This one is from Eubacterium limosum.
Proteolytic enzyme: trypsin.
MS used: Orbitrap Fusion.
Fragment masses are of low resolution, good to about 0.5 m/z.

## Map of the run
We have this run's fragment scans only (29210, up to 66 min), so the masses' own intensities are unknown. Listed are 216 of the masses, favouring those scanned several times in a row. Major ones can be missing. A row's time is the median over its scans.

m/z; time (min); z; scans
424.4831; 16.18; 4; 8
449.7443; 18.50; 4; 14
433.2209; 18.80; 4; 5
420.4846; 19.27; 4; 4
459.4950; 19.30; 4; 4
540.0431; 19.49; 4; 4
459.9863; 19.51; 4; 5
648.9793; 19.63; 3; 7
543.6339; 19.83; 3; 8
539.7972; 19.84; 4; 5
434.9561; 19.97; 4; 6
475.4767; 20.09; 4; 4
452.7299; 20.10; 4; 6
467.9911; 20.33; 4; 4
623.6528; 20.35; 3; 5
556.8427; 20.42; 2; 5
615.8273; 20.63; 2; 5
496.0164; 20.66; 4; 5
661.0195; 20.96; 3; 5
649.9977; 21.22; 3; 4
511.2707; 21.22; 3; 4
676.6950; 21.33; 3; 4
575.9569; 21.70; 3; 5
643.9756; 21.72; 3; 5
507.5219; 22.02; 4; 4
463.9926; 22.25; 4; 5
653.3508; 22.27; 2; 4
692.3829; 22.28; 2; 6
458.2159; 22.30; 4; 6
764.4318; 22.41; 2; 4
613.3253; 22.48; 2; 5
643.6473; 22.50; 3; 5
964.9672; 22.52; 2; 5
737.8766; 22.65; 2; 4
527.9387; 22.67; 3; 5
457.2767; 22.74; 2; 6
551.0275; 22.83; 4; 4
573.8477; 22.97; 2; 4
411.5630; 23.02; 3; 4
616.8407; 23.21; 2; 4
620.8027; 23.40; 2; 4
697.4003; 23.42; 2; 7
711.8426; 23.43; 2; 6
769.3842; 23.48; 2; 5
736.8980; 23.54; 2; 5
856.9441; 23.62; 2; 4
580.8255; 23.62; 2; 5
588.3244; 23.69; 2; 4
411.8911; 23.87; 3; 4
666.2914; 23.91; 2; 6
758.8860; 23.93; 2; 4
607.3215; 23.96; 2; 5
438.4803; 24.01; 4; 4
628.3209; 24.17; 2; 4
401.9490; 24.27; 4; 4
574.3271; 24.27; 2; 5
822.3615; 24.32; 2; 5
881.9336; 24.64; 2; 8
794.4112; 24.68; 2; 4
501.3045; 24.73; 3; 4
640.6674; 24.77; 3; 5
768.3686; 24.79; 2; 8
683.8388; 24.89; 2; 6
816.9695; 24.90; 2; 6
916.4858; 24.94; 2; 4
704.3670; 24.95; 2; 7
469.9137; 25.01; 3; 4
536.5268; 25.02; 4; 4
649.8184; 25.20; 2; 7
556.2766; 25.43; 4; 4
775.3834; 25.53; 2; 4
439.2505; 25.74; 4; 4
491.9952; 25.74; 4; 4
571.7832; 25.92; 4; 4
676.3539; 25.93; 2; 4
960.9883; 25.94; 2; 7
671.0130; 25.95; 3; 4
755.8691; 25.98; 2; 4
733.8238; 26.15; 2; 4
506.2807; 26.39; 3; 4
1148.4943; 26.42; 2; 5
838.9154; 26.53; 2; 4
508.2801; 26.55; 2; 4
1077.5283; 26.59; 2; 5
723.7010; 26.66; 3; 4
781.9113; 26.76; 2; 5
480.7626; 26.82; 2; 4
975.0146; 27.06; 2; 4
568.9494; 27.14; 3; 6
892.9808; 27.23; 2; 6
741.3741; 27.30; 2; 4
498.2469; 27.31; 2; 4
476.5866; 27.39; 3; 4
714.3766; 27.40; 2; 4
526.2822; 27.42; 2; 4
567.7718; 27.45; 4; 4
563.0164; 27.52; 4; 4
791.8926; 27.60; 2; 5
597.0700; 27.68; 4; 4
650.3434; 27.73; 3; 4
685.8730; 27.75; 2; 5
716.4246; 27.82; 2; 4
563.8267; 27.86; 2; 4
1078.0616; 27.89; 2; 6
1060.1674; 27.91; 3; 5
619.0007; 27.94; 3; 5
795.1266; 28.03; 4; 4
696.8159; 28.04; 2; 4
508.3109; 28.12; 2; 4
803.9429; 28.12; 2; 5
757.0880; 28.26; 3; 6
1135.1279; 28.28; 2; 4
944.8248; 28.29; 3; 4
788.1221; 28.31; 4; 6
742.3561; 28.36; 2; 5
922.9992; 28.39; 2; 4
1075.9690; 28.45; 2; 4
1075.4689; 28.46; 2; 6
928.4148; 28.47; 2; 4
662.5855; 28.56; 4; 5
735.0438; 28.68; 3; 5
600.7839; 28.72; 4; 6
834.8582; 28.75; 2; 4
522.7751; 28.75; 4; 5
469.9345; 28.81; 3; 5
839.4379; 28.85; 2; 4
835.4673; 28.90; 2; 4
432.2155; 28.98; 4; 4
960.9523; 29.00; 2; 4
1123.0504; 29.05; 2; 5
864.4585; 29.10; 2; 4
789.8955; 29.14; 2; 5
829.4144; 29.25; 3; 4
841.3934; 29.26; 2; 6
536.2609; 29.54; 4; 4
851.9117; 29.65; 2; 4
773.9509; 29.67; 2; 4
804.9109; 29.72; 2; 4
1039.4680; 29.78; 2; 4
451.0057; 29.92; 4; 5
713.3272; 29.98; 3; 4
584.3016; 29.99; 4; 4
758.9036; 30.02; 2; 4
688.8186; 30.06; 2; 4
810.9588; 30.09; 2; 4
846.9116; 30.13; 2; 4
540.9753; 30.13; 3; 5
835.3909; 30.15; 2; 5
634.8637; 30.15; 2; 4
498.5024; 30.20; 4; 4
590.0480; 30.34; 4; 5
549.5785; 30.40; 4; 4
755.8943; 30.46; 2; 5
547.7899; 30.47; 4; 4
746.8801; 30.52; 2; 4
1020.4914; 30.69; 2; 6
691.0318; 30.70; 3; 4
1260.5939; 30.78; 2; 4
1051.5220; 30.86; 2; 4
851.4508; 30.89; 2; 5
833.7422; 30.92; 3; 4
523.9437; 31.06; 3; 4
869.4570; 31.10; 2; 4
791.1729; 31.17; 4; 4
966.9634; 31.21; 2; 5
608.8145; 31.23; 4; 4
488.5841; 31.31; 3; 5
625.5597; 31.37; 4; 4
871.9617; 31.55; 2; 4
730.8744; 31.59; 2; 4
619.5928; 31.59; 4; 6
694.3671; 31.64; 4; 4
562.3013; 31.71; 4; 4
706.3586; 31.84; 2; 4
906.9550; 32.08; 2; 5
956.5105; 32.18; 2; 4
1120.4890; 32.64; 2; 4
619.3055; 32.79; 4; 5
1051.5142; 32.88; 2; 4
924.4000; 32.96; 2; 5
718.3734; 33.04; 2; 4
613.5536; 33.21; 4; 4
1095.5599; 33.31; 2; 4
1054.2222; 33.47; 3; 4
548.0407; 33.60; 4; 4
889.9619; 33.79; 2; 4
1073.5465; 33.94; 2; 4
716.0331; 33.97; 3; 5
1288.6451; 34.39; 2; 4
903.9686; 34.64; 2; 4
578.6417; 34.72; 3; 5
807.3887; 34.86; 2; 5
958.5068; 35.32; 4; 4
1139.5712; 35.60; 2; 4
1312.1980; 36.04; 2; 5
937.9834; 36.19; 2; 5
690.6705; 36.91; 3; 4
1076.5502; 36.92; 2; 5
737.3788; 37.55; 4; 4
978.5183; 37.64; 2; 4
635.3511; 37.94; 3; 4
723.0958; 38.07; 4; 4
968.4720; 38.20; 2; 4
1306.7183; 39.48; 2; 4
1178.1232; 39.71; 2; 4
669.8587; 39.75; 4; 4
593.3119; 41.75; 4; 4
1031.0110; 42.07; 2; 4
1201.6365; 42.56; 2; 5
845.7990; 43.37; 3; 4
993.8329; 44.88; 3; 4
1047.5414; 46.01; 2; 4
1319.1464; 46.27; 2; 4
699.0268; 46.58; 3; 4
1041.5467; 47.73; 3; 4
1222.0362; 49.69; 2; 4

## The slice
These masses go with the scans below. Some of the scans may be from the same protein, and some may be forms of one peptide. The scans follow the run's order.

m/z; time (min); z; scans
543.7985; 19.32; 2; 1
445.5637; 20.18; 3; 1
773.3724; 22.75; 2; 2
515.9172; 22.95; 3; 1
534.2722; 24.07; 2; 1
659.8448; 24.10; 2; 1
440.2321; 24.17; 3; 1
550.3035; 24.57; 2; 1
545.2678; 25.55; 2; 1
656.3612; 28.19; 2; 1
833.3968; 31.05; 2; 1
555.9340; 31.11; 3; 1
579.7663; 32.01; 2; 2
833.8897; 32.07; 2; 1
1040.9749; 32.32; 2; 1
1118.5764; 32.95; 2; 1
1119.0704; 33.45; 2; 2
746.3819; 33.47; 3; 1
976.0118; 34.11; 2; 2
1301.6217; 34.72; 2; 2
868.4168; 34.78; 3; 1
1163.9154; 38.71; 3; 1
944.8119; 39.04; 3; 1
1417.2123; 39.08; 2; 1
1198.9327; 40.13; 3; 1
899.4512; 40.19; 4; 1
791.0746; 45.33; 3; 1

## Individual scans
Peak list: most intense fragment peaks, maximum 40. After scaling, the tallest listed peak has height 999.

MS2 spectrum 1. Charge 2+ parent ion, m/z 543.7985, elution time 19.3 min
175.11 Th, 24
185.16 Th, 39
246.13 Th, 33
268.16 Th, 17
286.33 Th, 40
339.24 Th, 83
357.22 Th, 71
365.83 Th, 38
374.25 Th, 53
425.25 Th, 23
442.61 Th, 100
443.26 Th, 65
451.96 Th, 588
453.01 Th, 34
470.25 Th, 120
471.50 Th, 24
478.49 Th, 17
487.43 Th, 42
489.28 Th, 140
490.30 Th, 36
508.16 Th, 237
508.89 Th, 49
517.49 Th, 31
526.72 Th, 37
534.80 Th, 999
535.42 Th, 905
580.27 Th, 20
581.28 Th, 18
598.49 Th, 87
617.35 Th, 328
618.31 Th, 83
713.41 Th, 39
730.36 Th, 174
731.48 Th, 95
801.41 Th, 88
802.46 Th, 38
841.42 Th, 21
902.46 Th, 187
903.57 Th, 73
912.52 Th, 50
Candidate peptides:
- IATAIQDQAR: almost certain, 99%
Fragment ions: 175.11 y1 | 246.13 y2 | 374.25 y3 | 489.28 y4 | 617.35 y5 | 730.36 y6 | 365.83 y6 2+ | 801.41 y7 | 902.46 y8 | 451.96 y8 2+ | 487.43 y9 2+ | 185.16 b2 | 286.33 b3 | 470.25 b5 | 598.49 b6 | 841.42 b8 | 912.52 b9 | 268.16 b3-H2O | 339.24 b4-H2O | 534.80 parent-H2O 2+ | 490.30 y4 isotope | 618.31 y5 isotope | 731.48 y6 isotope | 802.46 y7 isotope | 903.57 y8 isotope

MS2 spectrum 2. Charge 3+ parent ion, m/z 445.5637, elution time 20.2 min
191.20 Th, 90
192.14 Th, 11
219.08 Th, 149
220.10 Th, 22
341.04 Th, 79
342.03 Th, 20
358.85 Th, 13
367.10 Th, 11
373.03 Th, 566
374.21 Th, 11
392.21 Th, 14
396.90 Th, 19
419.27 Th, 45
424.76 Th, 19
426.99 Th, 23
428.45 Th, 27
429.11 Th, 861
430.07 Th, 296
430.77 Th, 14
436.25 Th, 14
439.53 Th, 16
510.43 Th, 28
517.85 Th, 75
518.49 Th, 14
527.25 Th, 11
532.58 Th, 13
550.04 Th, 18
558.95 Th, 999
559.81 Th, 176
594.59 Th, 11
Candidate peptides:
- FAPIVTM(ox)THSSK: highly likely, 85%
- FAPIVTMTH(ox)SSK: less likely, 5%
Localization is not certain.
Fragment ions, assuming the first: 373.03 y10 3+ | 219.08 b2 | 429.11 b4 | 191.20 a2 | 558.95 y10 2+ or y5 | 430.07 b4 isotope

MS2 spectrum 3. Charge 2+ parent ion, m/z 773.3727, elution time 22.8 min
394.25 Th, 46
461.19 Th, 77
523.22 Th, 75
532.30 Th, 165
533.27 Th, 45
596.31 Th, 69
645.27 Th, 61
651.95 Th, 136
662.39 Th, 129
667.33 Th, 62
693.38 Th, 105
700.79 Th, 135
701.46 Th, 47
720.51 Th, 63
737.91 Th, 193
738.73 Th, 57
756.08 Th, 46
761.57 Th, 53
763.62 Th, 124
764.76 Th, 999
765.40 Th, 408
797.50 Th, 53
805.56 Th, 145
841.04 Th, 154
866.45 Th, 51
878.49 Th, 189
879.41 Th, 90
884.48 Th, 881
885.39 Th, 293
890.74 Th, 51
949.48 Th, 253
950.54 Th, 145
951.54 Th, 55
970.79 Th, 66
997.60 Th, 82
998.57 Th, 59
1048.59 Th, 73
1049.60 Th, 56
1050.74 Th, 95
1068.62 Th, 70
Candidate peptides:
- QDYAAIPIC(cam)HETK: almost certain, 99%
Fragment ions: 394.25 y6 2+ | 884.48 y7 | 997.60 y8 | 1068.62 y9 | 651.95 y11 2+ | 662.39 b6 | 866.45 y7-H2O | 1050.74 y9-H2O | 461.19 b4-NH3 | 532.30 b5-NH3 | 645.27 b6-NH3 | 764.76 parent-H2O 2+ | 533.27 b5-NH3 isotope | 885.39 y7 isotope | 998.57 y8 isotope

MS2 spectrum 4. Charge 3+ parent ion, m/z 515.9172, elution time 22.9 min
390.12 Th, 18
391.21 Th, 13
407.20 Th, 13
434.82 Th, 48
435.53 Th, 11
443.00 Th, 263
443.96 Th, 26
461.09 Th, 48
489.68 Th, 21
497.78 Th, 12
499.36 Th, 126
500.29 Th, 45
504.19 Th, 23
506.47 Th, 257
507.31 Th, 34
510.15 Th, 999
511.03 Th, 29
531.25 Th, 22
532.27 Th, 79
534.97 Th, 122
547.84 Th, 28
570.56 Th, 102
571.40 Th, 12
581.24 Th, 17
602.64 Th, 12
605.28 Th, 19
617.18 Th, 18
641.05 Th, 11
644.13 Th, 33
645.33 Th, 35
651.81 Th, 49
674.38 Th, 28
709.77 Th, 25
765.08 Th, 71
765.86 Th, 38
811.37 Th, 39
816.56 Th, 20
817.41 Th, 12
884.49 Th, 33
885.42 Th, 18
Candidate peptides:
- QDYAAIPIC(cam)HETK: almost certain, 99%
Fragment ions: 674.38 y5 | 884.49 y7 | 443.00 y7 2+ | 499.36 y8 2+ | 534.97 y9 2+ | 570.56 y10 2+ | 651.81 y11 2+ | 531.25 b5-H2O | 532.27 b5-NH3 | 510.15 parent-H2O 3+ | 885.42 y7 isotope

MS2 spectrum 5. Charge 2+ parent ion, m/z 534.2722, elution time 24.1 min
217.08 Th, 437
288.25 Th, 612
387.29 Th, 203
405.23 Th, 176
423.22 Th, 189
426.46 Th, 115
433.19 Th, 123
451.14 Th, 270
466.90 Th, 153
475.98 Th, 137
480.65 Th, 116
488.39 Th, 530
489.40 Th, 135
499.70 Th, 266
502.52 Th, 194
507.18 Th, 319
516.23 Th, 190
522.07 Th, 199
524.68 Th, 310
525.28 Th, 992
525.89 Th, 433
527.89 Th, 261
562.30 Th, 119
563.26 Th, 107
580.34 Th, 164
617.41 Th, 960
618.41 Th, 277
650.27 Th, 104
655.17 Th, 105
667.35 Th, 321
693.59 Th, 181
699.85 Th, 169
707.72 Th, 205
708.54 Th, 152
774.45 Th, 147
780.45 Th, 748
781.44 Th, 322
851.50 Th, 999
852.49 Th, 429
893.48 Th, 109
Candidate peptides:
- TDAYETVLR: almost certain, 99%
Fragment ions: 288.25 y2 | 387.29 y3 | 488.39 y4 | 617.41 y5 | 780.45 y6 | 851.50 y7 | 426.46 y7 2+ | 217.08 b2 | 451.14 b4 | 580.34 b5 | 893.48 b8 | 433.19 b4-H2O | 562.30 b5-H2O | 423.22 a4 | 525.28 parent-H2O 2+ | 489.40 y4 isotope | 618.41 y5 isotope | 781.44 y6 isotope | 852.49 y7 isotope

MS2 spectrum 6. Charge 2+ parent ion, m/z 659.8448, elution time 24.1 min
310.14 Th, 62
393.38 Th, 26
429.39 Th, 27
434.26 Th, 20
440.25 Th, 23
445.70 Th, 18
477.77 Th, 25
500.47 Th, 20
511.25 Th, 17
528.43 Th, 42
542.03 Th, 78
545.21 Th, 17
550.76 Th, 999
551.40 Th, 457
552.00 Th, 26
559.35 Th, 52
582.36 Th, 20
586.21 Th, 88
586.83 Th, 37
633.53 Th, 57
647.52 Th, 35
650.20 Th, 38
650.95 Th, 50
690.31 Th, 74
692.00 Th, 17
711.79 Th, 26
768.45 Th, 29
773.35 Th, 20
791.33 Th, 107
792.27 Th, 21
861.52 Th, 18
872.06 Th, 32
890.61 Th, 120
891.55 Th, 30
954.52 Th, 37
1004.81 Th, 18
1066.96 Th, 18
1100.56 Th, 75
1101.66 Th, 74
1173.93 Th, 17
Candidate peptides:
- FAPIVTMTHSSK: almost certain, 99%
Fragment ions: 559.35 y5 | 690.31 y6 | 791.33 y7 | 890.61 y8 | 1100.56 y10 | 550.76 y10 2+ | 586.21 y11 2+ | 429.39 b4 | 528.43 b5 | 861.52 b8 | 440.25 y4-H2O | 773.35 y7-H2O | 650.95 parent-H2O 2+ | 792.27 y7 isotope | 891.55 y8 isotope

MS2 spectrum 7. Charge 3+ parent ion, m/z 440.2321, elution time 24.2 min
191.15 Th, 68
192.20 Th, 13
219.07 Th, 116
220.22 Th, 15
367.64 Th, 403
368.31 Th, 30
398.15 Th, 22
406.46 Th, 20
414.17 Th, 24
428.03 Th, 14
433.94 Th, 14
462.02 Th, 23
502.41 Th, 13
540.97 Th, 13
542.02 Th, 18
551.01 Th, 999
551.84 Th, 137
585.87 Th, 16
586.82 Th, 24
Candidate peptides:
- FAPIVTMTHSSK: highly likely, 90%
Fragment ions: 551.01 y10 2+ | 367.64 y10 3+ | 219.07 b2 | 191.15 a2

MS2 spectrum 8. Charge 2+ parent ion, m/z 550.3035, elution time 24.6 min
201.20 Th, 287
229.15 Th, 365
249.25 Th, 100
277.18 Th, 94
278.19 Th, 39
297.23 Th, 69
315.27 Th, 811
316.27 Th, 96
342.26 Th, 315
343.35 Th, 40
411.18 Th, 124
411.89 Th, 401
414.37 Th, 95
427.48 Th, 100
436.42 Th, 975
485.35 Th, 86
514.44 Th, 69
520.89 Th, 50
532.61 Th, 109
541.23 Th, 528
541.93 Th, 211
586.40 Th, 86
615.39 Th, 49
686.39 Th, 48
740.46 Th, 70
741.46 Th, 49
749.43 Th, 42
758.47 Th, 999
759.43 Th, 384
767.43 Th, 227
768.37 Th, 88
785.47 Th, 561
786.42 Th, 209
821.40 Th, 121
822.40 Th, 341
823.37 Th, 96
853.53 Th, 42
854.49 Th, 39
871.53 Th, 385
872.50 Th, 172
Candidate peptides:
- DLLN(deam)GTAVPAK: highly likely, 95%
Fragment ions: 315.27 y3 | 414.37 y4 | 485.35 y5 | 586.40 y6 | 758.47 y8 | 871.53 y9 | 436.42 y9 2+ | 229.15 b2 | 342.26 b3 | 514.44 b5 | 615.39 b6 | 686.39 b7 | 785.47 b8 | 297.23 y3-H2O | 740.46 y8-H2O | 853.53 y9-H2O | 427.48 y9-H2O 2+ | 767.43 b8-H2O | 201.20 a2 or y2-NH3 | 541.23 parent-H2O 2+ | 759.43 y8 isotope | 768.37 b8-H2O isotope | 786.42 b8 isotope | 872.50 y9 isotope

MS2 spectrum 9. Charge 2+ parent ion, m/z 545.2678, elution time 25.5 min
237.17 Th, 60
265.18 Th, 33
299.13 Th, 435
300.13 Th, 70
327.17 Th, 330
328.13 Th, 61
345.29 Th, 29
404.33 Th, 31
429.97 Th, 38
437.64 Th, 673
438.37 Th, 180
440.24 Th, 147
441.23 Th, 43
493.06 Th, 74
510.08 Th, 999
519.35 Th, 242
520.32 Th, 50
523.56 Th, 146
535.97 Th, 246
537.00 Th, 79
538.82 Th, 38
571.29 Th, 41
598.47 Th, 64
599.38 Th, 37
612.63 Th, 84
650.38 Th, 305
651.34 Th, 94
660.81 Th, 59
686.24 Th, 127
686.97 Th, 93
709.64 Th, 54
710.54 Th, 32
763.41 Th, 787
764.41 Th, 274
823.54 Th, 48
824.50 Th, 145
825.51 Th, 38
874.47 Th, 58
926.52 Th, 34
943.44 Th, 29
Candidate peptides:
- YYLMN(deam)SAVK: almost certain, 99%
Fragment ions: 404.33 y4 | 519.35 y5 | 650.38 y6 | 763.41 y7 | 327.17 b2 | 440.24 b3 | 571.29 b4 | 686.24 b5 | 943.44 b8 | 299.13 a2 | 441.23 b3 isotope | 520.32 y5 isotope | 651.34 y6 isotope | 764.41 y7 isotope

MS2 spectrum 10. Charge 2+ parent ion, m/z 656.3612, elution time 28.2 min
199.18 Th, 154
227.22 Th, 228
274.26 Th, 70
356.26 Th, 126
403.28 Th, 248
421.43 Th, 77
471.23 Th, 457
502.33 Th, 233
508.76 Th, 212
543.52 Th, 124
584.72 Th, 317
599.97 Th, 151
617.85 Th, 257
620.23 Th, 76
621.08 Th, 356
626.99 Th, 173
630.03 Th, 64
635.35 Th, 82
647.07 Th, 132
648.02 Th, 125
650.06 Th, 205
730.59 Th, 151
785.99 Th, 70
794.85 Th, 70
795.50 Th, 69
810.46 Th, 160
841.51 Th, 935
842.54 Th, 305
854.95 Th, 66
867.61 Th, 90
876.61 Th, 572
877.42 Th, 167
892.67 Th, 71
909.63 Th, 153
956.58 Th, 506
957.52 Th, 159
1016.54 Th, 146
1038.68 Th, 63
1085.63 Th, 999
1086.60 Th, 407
Candidate peptides:
- ILEDPEIVEVR: almost certain, 99%
Fragment ions: 274.26 y2 | 403.28 y3 | 502.33 y4 | 841.51 y7 | 421.43 y7 2+ | 956.58 y8 | 1085.63 y9 | 543.52 y9 2+ | 599.97 y10 2+ | 227.22 b2 | 356.26 b3 | 471.23 b4 | 810.46 b7 | 909.63 b8 | 1038.68 b9 | 199.18 a2 | 842.54 y7 isotope | 957.52 y8 isotope | 1086.60 y9 isotope

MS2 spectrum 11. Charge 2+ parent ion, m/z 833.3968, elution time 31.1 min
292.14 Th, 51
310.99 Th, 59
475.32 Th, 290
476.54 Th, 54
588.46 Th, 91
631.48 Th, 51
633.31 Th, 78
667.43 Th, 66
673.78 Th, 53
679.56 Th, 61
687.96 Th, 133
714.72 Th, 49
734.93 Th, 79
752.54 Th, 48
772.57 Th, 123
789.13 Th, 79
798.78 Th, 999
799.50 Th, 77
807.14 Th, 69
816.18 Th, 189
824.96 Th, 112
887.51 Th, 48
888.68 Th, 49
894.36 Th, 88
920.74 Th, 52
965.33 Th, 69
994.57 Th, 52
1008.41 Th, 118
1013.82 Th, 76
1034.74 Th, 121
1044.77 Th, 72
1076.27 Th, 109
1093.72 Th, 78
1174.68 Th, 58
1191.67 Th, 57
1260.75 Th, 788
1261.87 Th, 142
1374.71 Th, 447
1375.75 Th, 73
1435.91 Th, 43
Candidate peptides:
- YQNPEFDALLNEGR: almost certain, 99%
Fragment ions: 475.32 y4 | 588.46 y5 | 772.57 y7 | 887.51 y8 | 1034.74 y9 | 1260.75 y11 | 1374.71 y12 | 687.96 y12 2+ | 292.14 b2 | 894.36 b7 | 965.33 b8 | 1191.67 b10 | 1174.68 b10-NH3 | 1261.87 y11 isotope | 1375.75 y12 isotope

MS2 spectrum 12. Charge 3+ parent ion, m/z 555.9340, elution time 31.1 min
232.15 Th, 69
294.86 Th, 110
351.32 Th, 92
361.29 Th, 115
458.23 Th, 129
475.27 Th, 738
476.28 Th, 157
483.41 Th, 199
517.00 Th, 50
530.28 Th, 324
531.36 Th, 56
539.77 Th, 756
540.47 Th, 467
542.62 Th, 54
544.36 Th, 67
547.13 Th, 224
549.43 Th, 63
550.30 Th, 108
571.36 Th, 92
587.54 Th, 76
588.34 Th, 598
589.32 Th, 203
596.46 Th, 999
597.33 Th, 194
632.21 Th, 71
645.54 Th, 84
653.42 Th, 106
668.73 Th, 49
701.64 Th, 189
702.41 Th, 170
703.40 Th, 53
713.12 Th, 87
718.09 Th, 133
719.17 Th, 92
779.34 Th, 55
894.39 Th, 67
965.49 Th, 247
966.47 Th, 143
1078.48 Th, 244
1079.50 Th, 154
Same neutral mass as scan 11, in a different charge state and at about the same time. The peaks in common include that scan's b7, b8, y4 and y5.
Candidate peptides:
- YQNPEFDALLNEGR: almost certain, 99%
Fragment ions: 232.15 y2 | 361.29 y3 | 475.27 y4 | 588.34 y5 | 294.86 y5 2+ | 701.64 y6 | 351.32 y6 2+ | 632.21 b5 | 779.34 b6 | 894.39 b7 | 965.49 b8 | 483.41 b8 2+ | 1078.48 b9 | 539.77 b9 2+ | 596.46 b10 2+ | 653.42 b11 2+ | 718.09 b12 2+ | 458.23 y4-NH3 | 571.36 y5-NH3 | 587.54 b10-H2O 2+ | 550.30 parent-H2O 3+ | 476.28 y4 isotope | 589.32 y5 isotope | 966.47 b8 isotope | 1079.50 b9 isotope

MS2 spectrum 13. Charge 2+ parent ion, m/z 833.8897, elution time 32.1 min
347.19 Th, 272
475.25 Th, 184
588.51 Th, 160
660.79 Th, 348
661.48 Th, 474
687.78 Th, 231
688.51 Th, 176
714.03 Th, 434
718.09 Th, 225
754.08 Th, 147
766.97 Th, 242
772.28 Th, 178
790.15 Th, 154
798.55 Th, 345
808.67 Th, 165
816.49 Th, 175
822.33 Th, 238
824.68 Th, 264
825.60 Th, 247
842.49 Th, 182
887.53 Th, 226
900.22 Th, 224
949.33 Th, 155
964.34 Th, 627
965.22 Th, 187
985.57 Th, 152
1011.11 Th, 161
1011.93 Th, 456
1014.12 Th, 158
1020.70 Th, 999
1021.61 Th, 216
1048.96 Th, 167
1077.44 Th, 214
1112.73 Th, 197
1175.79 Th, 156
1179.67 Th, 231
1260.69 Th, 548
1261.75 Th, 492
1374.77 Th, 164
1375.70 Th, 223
Compared with scan 11, this peptide measures about 0.99 Da heavier. Shared peaks include that scan's y4, y5, y7, y8 and y11.
Candidate peptides:
- YQN(deam)PEFDALLNEGR: about even, 50%
- YQ(deam)NPEFDALLNEGR: less likely, 15%
Localization is not certain.
Fragment ions, assuming the first: 475.25 y4 | 588.51 y5 | 772.28 y7 | 887.53 y8 | 1260.69 y11 | 1375.70 y12 | 688.51 y12 2+ | 949.33 b8-NH3 | 1261.75 y11 isotope

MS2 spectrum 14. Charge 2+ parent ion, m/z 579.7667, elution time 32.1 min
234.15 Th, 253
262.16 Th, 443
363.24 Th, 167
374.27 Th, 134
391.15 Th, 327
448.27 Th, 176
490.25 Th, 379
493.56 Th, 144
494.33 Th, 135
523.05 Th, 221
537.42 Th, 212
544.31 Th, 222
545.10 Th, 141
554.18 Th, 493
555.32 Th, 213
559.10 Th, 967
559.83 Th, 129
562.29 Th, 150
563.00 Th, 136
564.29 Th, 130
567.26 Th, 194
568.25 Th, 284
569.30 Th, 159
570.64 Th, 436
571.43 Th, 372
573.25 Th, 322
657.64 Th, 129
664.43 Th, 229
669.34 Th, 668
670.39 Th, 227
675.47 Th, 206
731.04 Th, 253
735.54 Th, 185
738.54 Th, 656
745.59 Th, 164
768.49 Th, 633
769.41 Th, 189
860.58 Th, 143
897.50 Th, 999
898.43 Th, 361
Candidate peptides:
- NFEVTDMFR: almost certain, 99%
Fragment ions: 568.25 y4 | 669.34 y5 | 768.49 y6 | 897.50 y7 | 523.05 y8 2+ | 262.16 b2 | 391.15 b3 | 490.25 b4 | 374.27 b3-NH3 | 573.25 b5-H2O | 234.15 a2 | 363.24 a3 | 570.64 parent-H2O 2+ | 670.39 y5 isotope | 769.41 y6 isotope | 898.43 y7 isotope

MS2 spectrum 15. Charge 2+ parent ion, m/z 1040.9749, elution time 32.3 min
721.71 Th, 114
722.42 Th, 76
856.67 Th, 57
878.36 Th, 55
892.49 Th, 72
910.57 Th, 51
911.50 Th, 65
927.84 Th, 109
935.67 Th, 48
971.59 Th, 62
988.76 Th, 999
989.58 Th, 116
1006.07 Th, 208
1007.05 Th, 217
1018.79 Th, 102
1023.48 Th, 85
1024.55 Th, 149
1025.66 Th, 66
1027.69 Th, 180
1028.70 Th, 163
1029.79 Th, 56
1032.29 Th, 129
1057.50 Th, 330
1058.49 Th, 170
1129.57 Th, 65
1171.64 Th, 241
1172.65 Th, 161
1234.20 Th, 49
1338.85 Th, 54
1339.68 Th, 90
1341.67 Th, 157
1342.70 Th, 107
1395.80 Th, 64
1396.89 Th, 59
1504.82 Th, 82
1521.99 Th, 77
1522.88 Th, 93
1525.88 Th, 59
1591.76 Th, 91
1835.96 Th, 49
Candidate peptides:
- GVAVYSYGLNPEC(cam)DFYAR: almost certain, 99%
Fragment ions: 1057.50 y8 | 1171.64 y9 | 1341.67 y11 | 1504.82 y12 | 1591.76 y13 | 927.84 y15 2+ | 910.57 b9 | 1024.55 b10 | 1525.88 b14 | 722.42 b7-H2O | 892.49 b9-H2O | 1032.29 parent-H2O 2+ | 1025.66 b10 isotope | 1058.49 y8 isotope | 1172.65 y9 isotope | 1342.70 y11 isotope

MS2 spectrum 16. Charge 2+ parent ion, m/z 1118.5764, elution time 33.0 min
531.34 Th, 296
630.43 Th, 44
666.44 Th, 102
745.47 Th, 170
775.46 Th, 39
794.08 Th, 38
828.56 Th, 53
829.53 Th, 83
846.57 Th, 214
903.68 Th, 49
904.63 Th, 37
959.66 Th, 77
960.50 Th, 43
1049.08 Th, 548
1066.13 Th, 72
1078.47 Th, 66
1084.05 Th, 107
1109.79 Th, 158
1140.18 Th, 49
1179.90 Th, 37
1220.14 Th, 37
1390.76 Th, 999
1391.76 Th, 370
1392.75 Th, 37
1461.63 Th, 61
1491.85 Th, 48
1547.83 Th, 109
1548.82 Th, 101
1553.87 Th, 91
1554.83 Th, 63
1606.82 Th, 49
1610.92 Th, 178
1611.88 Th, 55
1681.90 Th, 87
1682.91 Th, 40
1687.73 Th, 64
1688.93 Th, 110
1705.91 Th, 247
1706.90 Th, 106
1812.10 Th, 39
Candidate peptides:
- QLLAEAGYPNGYTIDVPLSSK: highly likely, 90%
Fragment ions: 531.34 y5 | 630.43 y6 | 745.47 y7 | 959.66 y9 | 1390.76 y13 | 1553.87 y14 | 1610.92 y15 | 1681.90 y16 | 846.57 b8 | 1491.85 b14 | 1606.82 b15 | 1705.91 b16 | 666.44 b7-NH3 | 828.56 b8-H2O | 829.53 b8-NH3 | 1688.93 b16-NH3 | 1109.79 parent-H2O 2+ | 960.50 y9 isotope | 1391.76 y13 isotope | 1554.83 y14 isotope | 1611.88 y15 isotope | 1682.91 y16 isotope | 1706.90 b16 isotope

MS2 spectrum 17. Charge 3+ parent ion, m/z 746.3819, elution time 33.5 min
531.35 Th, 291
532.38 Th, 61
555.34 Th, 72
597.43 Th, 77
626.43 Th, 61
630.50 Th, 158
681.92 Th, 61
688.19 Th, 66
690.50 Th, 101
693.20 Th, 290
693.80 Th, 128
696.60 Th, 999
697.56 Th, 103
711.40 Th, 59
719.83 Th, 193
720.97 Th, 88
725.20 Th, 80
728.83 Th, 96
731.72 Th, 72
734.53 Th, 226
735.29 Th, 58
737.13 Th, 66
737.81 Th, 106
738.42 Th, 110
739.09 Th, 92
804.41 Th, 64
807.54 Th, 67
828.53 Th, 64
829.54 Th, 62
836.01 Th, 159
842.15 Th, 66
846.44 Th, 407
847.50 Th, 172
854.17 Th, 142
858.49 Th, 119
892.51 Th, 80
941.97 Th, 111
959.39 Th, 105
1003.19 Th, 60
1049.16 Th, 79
Against scan 16, this peptide measures about 0.99 Da heavier. The peaks in common include scan 16's b8, y5 and y6.
Candidate peptides:
- QLLAEAGYPN(deam)GYTIDVPLSSK: highly likely, 85%
Fragment ions: 531.35 y5 | 630.50 y6 | 858.49 y8 | 696.60 y13 2+ | 842.15 y16 2+ | 941.97 y18 2+ | 555.34 b5 | 626.43 b6 | 846.44 b8 | 690.50 b13 2+ | 804.41 b15 2+ | 854.17 b16 2+ | 828.53 b8-H2O | 959.39 b18 2+ or y9 | 532.38 y5 isotope | 847.50 b8 isotope

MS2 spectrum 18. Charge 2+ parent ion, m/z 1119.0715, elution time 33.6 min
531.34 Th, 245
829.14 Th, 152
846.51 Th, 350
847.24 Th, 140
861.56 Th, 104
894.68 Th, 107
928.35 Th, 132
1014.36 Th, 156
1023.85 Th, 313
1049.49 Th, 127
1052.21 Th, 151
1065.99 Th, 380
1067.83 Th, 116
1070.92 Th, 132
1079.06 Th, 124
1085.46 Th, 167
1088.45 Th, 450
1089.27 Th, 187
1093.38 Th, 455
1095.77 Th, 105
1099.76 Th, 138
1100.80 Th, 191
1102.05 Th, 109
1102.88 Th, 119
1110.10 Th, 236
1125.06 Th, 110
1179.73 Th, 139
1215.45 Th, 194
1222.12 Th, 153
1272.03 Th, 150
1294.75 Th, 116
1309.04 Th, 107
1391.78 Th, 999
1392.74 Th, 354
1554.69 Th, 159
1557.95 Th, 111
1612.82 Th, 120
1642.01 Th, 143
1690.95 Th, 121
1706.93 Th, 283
Candidate peptides:
- QLLAEAGYPN(deam)GYTIDVPLSSK: highly likely, 85%
Fragment ions: 531.34 y5 | 1179.73 y11 | 1294.75 y12 | 1391.78 y13 | 1554.69 y14 | 846.51 b8 | 1706.93 b16 | 1110.10 parent-H2O 2+ | 1392.74 y13 isotope

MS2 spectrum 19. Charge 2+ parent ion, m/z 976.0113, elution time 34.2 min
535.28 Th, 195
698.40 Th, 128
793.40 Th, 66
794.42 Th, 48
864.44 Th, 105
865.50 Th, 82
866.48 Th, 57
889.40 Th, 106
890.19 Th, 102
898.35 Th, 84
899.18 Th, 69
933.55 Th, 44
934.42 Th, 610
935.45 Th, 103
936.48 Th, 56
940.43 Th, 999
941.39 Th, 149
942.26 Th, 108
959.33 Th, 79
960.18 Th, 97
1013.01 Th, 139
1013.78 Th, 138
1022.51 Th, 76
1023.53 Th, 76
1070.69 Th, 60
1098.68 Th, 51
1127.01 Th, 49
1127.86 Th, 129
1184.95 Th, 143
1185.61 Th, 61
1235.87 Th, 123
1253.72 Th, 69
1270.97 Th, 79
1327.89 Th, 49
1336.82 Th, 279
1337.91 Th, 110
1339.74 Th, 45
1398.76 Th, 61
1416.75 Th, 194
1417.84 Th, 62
Candidate peptides:
- GNIDIVQLDATLYPQYK: highly likely, 90%
Fragment ions: 535.28 y4 | 698.40 y5 | 1098.68 y9 | 1339.74 y11 | 1253.72 b12 | 1416.75 b13 | 793.40 y6-H2O | 1022.51 b10-NH3 | 1235.87 b12-H2O | 1398.76 b13-H2O | 940.43 a9 | 1417.84 b13 isotope

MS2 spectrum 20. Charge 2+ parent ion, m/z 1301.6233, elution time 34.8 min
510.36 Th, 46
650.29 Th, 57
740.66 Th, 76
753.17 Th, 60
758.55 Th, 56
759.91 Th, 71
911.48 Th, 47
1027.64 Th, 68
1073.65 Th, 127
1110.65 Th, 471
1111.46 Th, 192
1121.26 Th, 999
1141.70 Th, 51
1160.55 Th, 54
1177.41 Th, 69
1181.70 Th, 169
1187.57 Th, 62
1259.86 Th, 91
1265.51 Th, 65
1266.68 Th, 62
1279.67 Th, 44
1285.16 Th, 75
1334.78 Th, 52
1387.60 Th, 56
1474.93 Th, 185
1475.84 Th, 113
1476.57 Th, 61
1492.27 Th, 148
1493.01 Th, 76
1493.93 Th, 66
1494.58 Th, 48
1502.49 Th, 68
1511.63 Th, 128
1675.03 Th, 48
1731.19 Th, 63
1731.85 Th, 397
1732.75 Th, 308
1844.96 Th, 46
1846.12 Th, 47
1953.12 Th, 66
Candidate peptides:
- TFLPEGLIGYNESAPAYEYNPEK: highly likely, 90%
Fragment ions: 650.29 y5 | 1110.65 y9 | 1181.70 y10 | 1511.63 y13 | 1675.03 y14 | 1731.85 y15 | 1844.96 y16 | 1121.26 y20 2+ | 758.55 b7 | 1334.78 b12 | 1493.01 b14 | 1953.12 b18 | 740.66 b7-H2O | 1073.65 b10-H2O | 1187.57 b11-H2O | 1474.93 b14-H2O | 1111.46 y9 isotope | 1493.93 b14 isotope | 1732.75 y15 isotope | 1846.12 y16 isotope

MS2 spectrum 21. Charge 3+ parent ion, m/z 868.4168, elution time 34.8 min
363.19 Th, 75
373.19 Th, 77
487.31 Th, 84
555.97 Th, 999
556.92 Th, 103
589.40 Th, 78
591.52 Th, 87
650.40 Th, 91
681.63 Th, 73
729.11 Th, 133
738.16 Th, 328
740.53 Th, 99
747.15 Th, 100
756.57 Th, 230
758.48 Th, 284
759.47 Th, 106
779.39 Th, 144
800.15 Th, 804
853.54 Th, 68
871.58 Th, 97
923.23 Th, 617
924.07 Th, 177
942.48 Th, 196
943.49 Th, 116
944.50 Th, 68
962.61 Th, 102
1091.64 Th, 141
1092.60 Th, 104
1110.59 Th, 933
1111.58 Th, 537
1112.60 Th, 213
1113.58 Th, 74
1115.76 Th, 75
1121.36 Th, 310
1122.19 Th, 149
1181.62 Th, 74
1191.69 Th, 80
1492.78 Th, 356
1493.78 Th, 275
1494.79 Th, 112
Candidate peptides:
- TFLPEGLIGYNESAPAYEYNPEK as its M+1 isotope: almost certain, 98%
Fragment ions: 373.19 y3 | 487.31 y4 | 650.40 y5 | 779.39 y6 | 942.48 y7 | 1110.59 y9 | 555.97 y9 2+ | 1181.62 y10 | 591.52 y10 2+ | 756.57 y13 2+ | 923.23 y16 2+ | 1121.36 y20 2+ | 758.48 b7 | 871.58 b8 | 1091.64 b10 | 1492.78 b14 | 747.15 b14 2+ | 1115.76 b20 2+ | 740.53 b7-H2O | 853.54 b8-H2O | 738.16 b14-H2O 2+ | 759.47 b7 isotope | 943.49 y7 isotope | 1111.58 y9 isotope | 1493.78 b14 isotope

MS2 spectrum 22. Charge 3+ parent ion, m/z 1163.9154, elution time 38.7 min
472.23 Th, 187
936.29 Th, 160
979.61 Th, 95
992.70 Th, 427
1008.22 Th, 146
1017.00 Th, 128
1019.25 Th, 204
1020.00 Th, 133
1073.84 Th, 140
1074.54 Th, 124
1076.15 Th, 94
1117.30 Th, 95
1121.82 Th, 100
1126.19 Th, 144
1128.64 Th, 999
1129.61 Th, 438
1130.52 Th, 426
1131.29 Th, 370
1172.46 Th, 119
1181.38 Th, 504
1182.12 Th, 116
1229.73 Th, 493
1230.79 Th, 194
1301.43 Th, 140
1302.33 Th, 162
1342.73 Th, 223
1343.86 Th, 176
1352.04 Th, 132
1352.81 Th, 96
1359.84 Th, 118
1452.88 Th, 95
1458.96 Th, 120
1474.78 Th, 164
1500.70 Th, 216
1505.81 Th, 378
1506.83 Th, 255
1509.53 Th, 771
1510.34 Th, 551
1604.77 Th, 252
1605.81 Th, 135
Candidate peptides:
- DNADIKDSIHSFMPIGEIYLTPSVEMIPEVK as its M+1 isotope: highly likely, 90%
Fragment ions: 472.23 y4 | 1128.64 y10 | 1229.73 y11 | 1342.73 y12 | 1505.81 y13 | 1008.22 y18 2+ | 1073.84 y19 2+ | 1474.78 b13 | 936.29 b17 2+ | 992.70 b18 2+ | 1181.38 b21 2+ | 1452.88 b26 2+ | 1509.53 b27 2+ | 1121.82 b20-H2O 2+ | 1129.61 y10 isotope | 1230.79 y11 isotope | 1343.86 y12 isotope | 1506.83 y13 isotope

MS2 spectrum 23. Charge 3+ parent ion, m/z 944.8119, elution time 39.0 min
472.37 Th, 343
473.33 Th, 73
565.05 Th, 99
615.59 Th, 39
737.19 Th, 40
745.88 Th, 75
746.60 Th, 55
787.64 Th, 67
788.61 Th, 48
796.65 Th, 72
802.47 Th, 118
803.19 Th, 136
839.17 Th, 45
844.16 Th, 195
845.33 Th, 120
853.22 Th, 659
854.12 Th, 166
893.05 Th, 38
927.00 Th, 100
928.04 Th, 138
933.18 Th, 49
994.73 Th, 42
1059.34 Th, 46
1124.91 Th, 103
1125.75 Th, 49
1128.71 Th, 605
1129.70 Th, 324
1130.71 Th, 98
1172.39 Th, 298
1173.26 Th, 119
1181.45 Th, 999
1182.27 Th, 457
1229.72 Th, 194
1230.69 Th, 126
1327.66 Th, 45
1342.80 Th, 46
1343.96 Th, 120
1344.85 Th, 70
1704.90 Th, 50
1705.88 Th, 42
Candidate peptides:
- DSIHSFMPIGEIYLTPSVEMIPEVK: highly likely, 90%
Fragment ions: 472.37 y4 | 1128.71 y10 | 565.05 y10 2+ | 1229.72 y11 | 615.59 y11 2+ | 1342.80 y12 | 1327.66 b12 | 745.88 b13 2+ | 802.47 b14 2+ | 1704.90 b15 | 853.22 b15 2+ | 994.73 b18 2+ | 1059.34 b19 2+ | 1124.91 b20 2+ | 1181.45 b21 2+ | 1343.96 b24 2+ | 737.19 b13-H2O 2+ | 844.16 b15-H2O 2+ | 1172.39 b21-H2O 2+ | 473.33 y4 isotope | 1129.70 y10 isotope | 1230.69 y11 isotope | 1705.88 b15 isotope

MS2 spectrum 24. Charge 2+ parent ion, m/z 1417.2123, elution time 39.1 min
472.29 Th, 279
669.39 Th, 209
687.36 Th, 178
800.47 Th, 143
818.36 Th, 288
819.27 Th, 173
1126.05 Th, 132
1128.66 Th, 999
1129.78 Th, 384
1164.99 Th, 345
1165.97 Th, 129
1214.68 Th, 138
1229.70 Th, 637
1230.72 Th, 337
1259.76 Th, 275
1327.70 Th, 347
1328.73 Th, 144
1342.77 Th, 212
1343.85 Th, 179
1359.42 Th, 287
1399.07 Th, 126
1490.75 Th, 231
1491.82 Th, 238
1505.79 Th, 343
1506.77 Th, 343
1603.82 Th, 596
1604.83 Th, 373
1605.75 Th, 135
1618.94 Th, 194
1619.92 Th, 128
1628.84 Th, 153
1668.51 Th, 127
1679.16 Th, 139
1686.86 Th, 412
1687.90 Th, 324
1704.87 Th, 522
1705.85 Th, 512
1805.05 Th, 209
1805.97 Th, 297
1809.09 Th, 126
Candidate peptides:
- DSIHSFMPIGEIYLTPSVEMIPEVK as its M+1 isotope: highly likely, 90%
Fragment ions: 472.29 y4 | 1128.66 y10 | 1229.70 y11 | 1342.77 y12 | 1505.79 y13 | 1618.94 y14 | 1805.05 y16 | 1359.42 y24 2+ | 687.36 b6 | 818.36 b7 | 1214.68 b11 | 1327.70 b12 | 1490.75 b13 | 1603.82 b14 | 1704.87 b15 | 669.39 b6-H2O | 800.47 b7-H2O | 1686.86 b15-H2O | 819.27 b7 isotope | 1129.78 y10 isotope | 1230.72 y11 isotope | 1328.73 b12 isotope | 1343.85 y12 isotope | 1491.82 b13 isotope | 1506.77 y13 isotope | 1604.83 b14 isotope | 1619.92 y14 isotope | 1687.90 b15-H2O isotope | 1705.85 b15 isotope

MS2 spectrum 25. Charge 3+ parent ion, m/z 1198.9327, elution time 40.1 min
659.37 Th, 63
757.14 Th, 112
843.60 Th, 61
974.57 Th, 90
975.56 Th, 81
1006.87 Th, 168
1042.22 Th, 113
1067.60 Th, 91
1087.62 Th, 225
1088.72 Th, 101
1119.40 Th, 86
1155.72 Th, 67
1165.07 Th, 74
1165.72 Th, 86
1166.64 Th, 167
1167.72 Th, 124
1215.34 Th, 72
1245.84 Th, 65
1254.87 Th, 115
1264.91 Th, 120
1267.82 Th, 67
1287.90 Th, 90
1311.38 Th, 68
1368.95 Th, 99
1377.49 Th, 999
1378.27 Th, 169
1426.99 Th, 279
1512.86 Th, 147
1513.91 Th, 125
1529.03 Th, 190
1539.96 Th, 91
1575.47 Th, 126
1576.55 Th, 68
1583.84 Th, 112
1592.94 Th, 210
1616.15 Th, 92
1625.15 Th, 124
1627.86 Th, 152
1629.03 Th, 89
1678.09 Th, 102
Candidate peptides:
- IAGEFADHIIVTSDNPASEDPQSIIDTVAAAVAEK: highly likely, 90%
Fragment ions: 659.37 y7 | 974.57 y10 | 1087.62 y11 | 1512.86 y15 | 757.14 y15 2+ | 1627.86 y16 | 1006.87 y20 2+ | 1215.34 y24 2+ | 1264.91 y25 2+ | 1377.49 y27 2+ | 1067.60 b10 | 1166.64 b11 | 1267.82 b12 | 1583.84 b15 | 1042.22 b20 2+ | 1254.87 b24 2+ | 1311.38 b25 2+ | 1539.96 b30 2+ | 1575.47 b31 2+ | 1625.15 b32 2+ | 1245.84 b24-H2O 2+ | 1368.95 b26 2+ or y27-H2O 2+ | 1088.72 y11 isotope | 1167.72 b11 isotope | 1513.91 y15 isotope | 1629.03 y16 isotope

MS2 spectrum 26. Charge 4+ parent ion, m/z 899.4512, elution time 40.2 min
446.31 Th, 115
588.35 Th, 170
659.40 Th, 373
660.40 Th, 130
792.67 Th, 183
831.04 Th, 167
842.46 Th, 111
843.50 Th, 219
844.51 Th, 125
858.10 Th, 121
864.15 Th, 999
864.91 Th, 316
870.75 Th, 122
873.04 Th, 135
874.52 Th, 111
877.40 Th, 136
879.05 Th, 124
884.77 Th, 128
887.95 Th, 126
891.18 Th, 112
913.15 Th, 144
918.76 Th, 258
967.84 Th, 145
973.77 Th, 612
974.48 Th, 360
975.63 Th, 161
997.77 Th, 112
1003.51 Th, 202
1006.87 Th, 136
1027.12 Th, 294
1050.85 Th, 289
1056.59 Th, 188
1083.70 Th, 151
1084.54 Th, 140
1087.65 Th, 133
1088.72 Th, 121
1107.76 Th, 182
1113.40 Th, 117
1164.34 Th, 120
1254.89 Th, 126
Same neutral mass as scan 25, in a different charge state and at about the same time. The peaks in common include that scan's b24 2+, y7, y10, y11 and y20 2+.
Candidate peptides:
- IAGEFADHIIVTSDNPASEDPQSIIDTVAAAVAEK: about even, 60%
Fragment ions: 446.31 y4 | 588.35 y6 | 659.40 y7 | 974.48 y10 | 1087.65 y11 | 879.05 y17 2+ | 1006.87 y20 2+ | 792.67 b15 2+ | 1254.89 b24 2+ | 842.46 y9-NH3 | 660.40 y7 isotope | 975.63 y10 isotope

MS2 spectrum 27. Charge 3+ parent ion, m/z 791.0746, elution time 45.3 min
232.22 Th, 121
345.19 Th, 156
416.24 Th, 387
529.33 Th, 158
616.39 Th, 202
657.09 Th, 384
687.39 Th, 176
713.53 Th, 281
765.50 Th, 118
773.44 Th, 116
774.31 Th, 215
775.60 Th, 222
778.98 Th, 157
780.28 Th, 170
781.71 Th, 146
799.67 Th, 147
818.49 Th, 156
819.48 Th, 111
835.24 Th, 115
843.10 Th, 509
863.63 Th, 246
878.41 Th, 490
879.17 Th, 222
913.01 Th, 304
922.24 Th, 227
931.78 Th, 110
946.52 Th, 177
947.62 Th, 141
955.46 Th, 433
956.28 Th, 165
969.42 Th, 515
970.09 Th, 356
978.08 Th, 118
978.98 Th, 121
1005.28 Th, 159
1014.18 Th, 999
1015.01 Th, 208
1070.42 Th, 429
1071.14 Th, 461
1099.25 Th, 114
Candidate peptides:
- NVAC(cam)SIGAPEAQLIQMASLALGR as its M+1 isotope: highly likely, 85%
Fragment ions: 232.22 y2 | 345.19 y3 | 416.24 y4 | 529.33 y5 | 616.39 y6 | 687.39 y7 | 818.49 y8 | 946.52 y9 | 799.67 y15 2+ | 835.24 y16 2+ | 863.63 y17 2+ | 773.44 b8 | 878.41 b17 2+ | 978.08 b19 2+ | 1070.42 b11 or b21 2+

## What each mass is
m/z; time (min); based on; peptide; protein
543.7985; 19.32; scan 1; IATAIQDQAR; ABC transporter substrate-binding protein (A0AAC9QVZ9)
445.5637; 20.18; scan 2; FAPIVTM(ox)THSSK (site uncertain); ABC transporter substrate-binding protein (A0AAC9QVZ9)
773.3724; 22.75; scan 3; QDYAAIPIC(cam)HETK; ABC transporter substrate-binding protein (A0AAC9QVZ9)
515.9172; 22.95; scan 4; QDYAAIPIC(cam)HETK; ABC transporter substrate-binding protein (A0AAC9QVZ9)
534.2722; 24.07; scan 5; TDAYETVLR; murE
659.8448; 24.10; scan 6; FAPIVTMTHSSK; ABC transporter substrate-binding protein (A0AAC9QVZ9)
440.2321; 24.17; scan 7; FAPIVTMTHSSK; ABC transporter substrate-binding protein (A0AAC9QVZ9)
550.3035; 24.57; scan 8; DLLN(deam)GTAVPAK; ABC transporter substrate-binding protein (A0AAC9QVZ9)
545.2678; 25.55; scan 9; YYLMN(deam)SAVK; ABC transporter substrate-binding protein (A0AAC9QVZ9)
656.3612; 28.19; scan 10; ILEDPEIVEVR; murE
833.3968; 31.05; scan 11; YQNPEFDALLNEGR; ABC transporter substrate-binding protein (A0AAC9QVZ9)
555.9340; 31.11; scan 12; YQNPEFDALLNEGR; ABC transporter substrate-binding protein (A0AAC9QVZ9)
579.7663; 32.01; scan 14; NFEVTDMFR; ABC transporter substrate-binding protein (A0AAC9QVZ9)
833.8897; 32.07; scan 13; YQN(deam)PEFDALLNEGR (uncertain); ABC transporter substrate-binding protein (A0AAC9QVZ9), if the peptide is right
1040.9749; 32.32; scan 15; GVAVYSYGLNPEC(cam)DFYAR; murE
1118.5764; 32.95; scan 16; QLLAEAGYPNGYTIDVPLSSK; ABC transporter substrate-binding protein (A0AAC9QVZ9)
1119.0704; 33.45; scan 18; QLLAEAGYPN(deam)GYTIDVPLSSK; ABC transporter substrate-binding protein (A0AAC9QVZ9)
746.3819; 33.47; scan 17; QLLAEAGYPN(deam)GYTIDVPLSSK; ABC transporter substrate-binding protein (A0AAC9QVZ9)
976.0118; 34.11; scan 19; GNIDIVQLDATLYPQYK; ABC transporter substrate-binding protein (A0AAC9QVZ9)
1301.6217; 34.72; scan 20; TFLPEGLIGYNESAPAYEYNPEK; ABC transporter substrate-binding protein (A0AAC9QVZ9)
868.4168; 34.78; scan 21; TFLPEGLIGYNESAPAYEYNPEK as its M+1 isotope; ABC transporter substrate-binding protein (A0AAC9QVZ9)
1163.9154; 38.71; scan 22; DNADIKDSIHSFMPIGEIYLTPSVEMIPEVK as its M+1 isotope; ABC transporter substrate-binding protein (A0AAC9QVZ9)
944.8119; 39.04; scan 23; DSIHSFMPIGEIYLTPSVEMIPEVK; ABC transporter substrate-binding protein (A0AAC9QVZ9)
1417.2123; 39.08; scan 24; DSIHSFMPIGEIYLTPSVEMIPEVK as its M+1 isotope; ABC transporter substrate-binding protein (A0AAC9QVZ9)
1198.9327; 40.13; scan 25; IAGEFADHIIVTSDNPASEDPQSIIDTVAAAVAEK; murE
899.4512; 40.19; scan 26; IAGEFADHIIVTSDNPASEDPQSIIDTVAAAVAEK (uncertain); murE, if the peptide is right
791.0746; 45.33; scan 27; NVAC(cam)SIGAPEAQLIQMASLALGR as its M+1 isotope; mtpB

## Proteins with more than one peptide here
- Scans 1, 2, 3, 4, 6, 7, 8, 9, 11, 12, 14, 16, 17, 18, 19, 20, 21, 22, 23 and 24: 12 peptides of ABC transporter substrate-binding protein (B2M23_13675, A0AAC9QVZ9). These scans cover residues 257-304, 321-354, 357-377, 384-393, 440-465 and 487-517 of its 526 residues. Scan 13 may belong here too.
- Scans 5, 10, 15 and 25: 4 peptides of UDP-N-acetylmuramoyl-L-alanyl-D-glutamate--L-lysine ligase (murE, A0ABT5URS0). These scans cover residues 6-16, 254-271 and 395-438 of its 493 residues. Scan 26 may belong here too.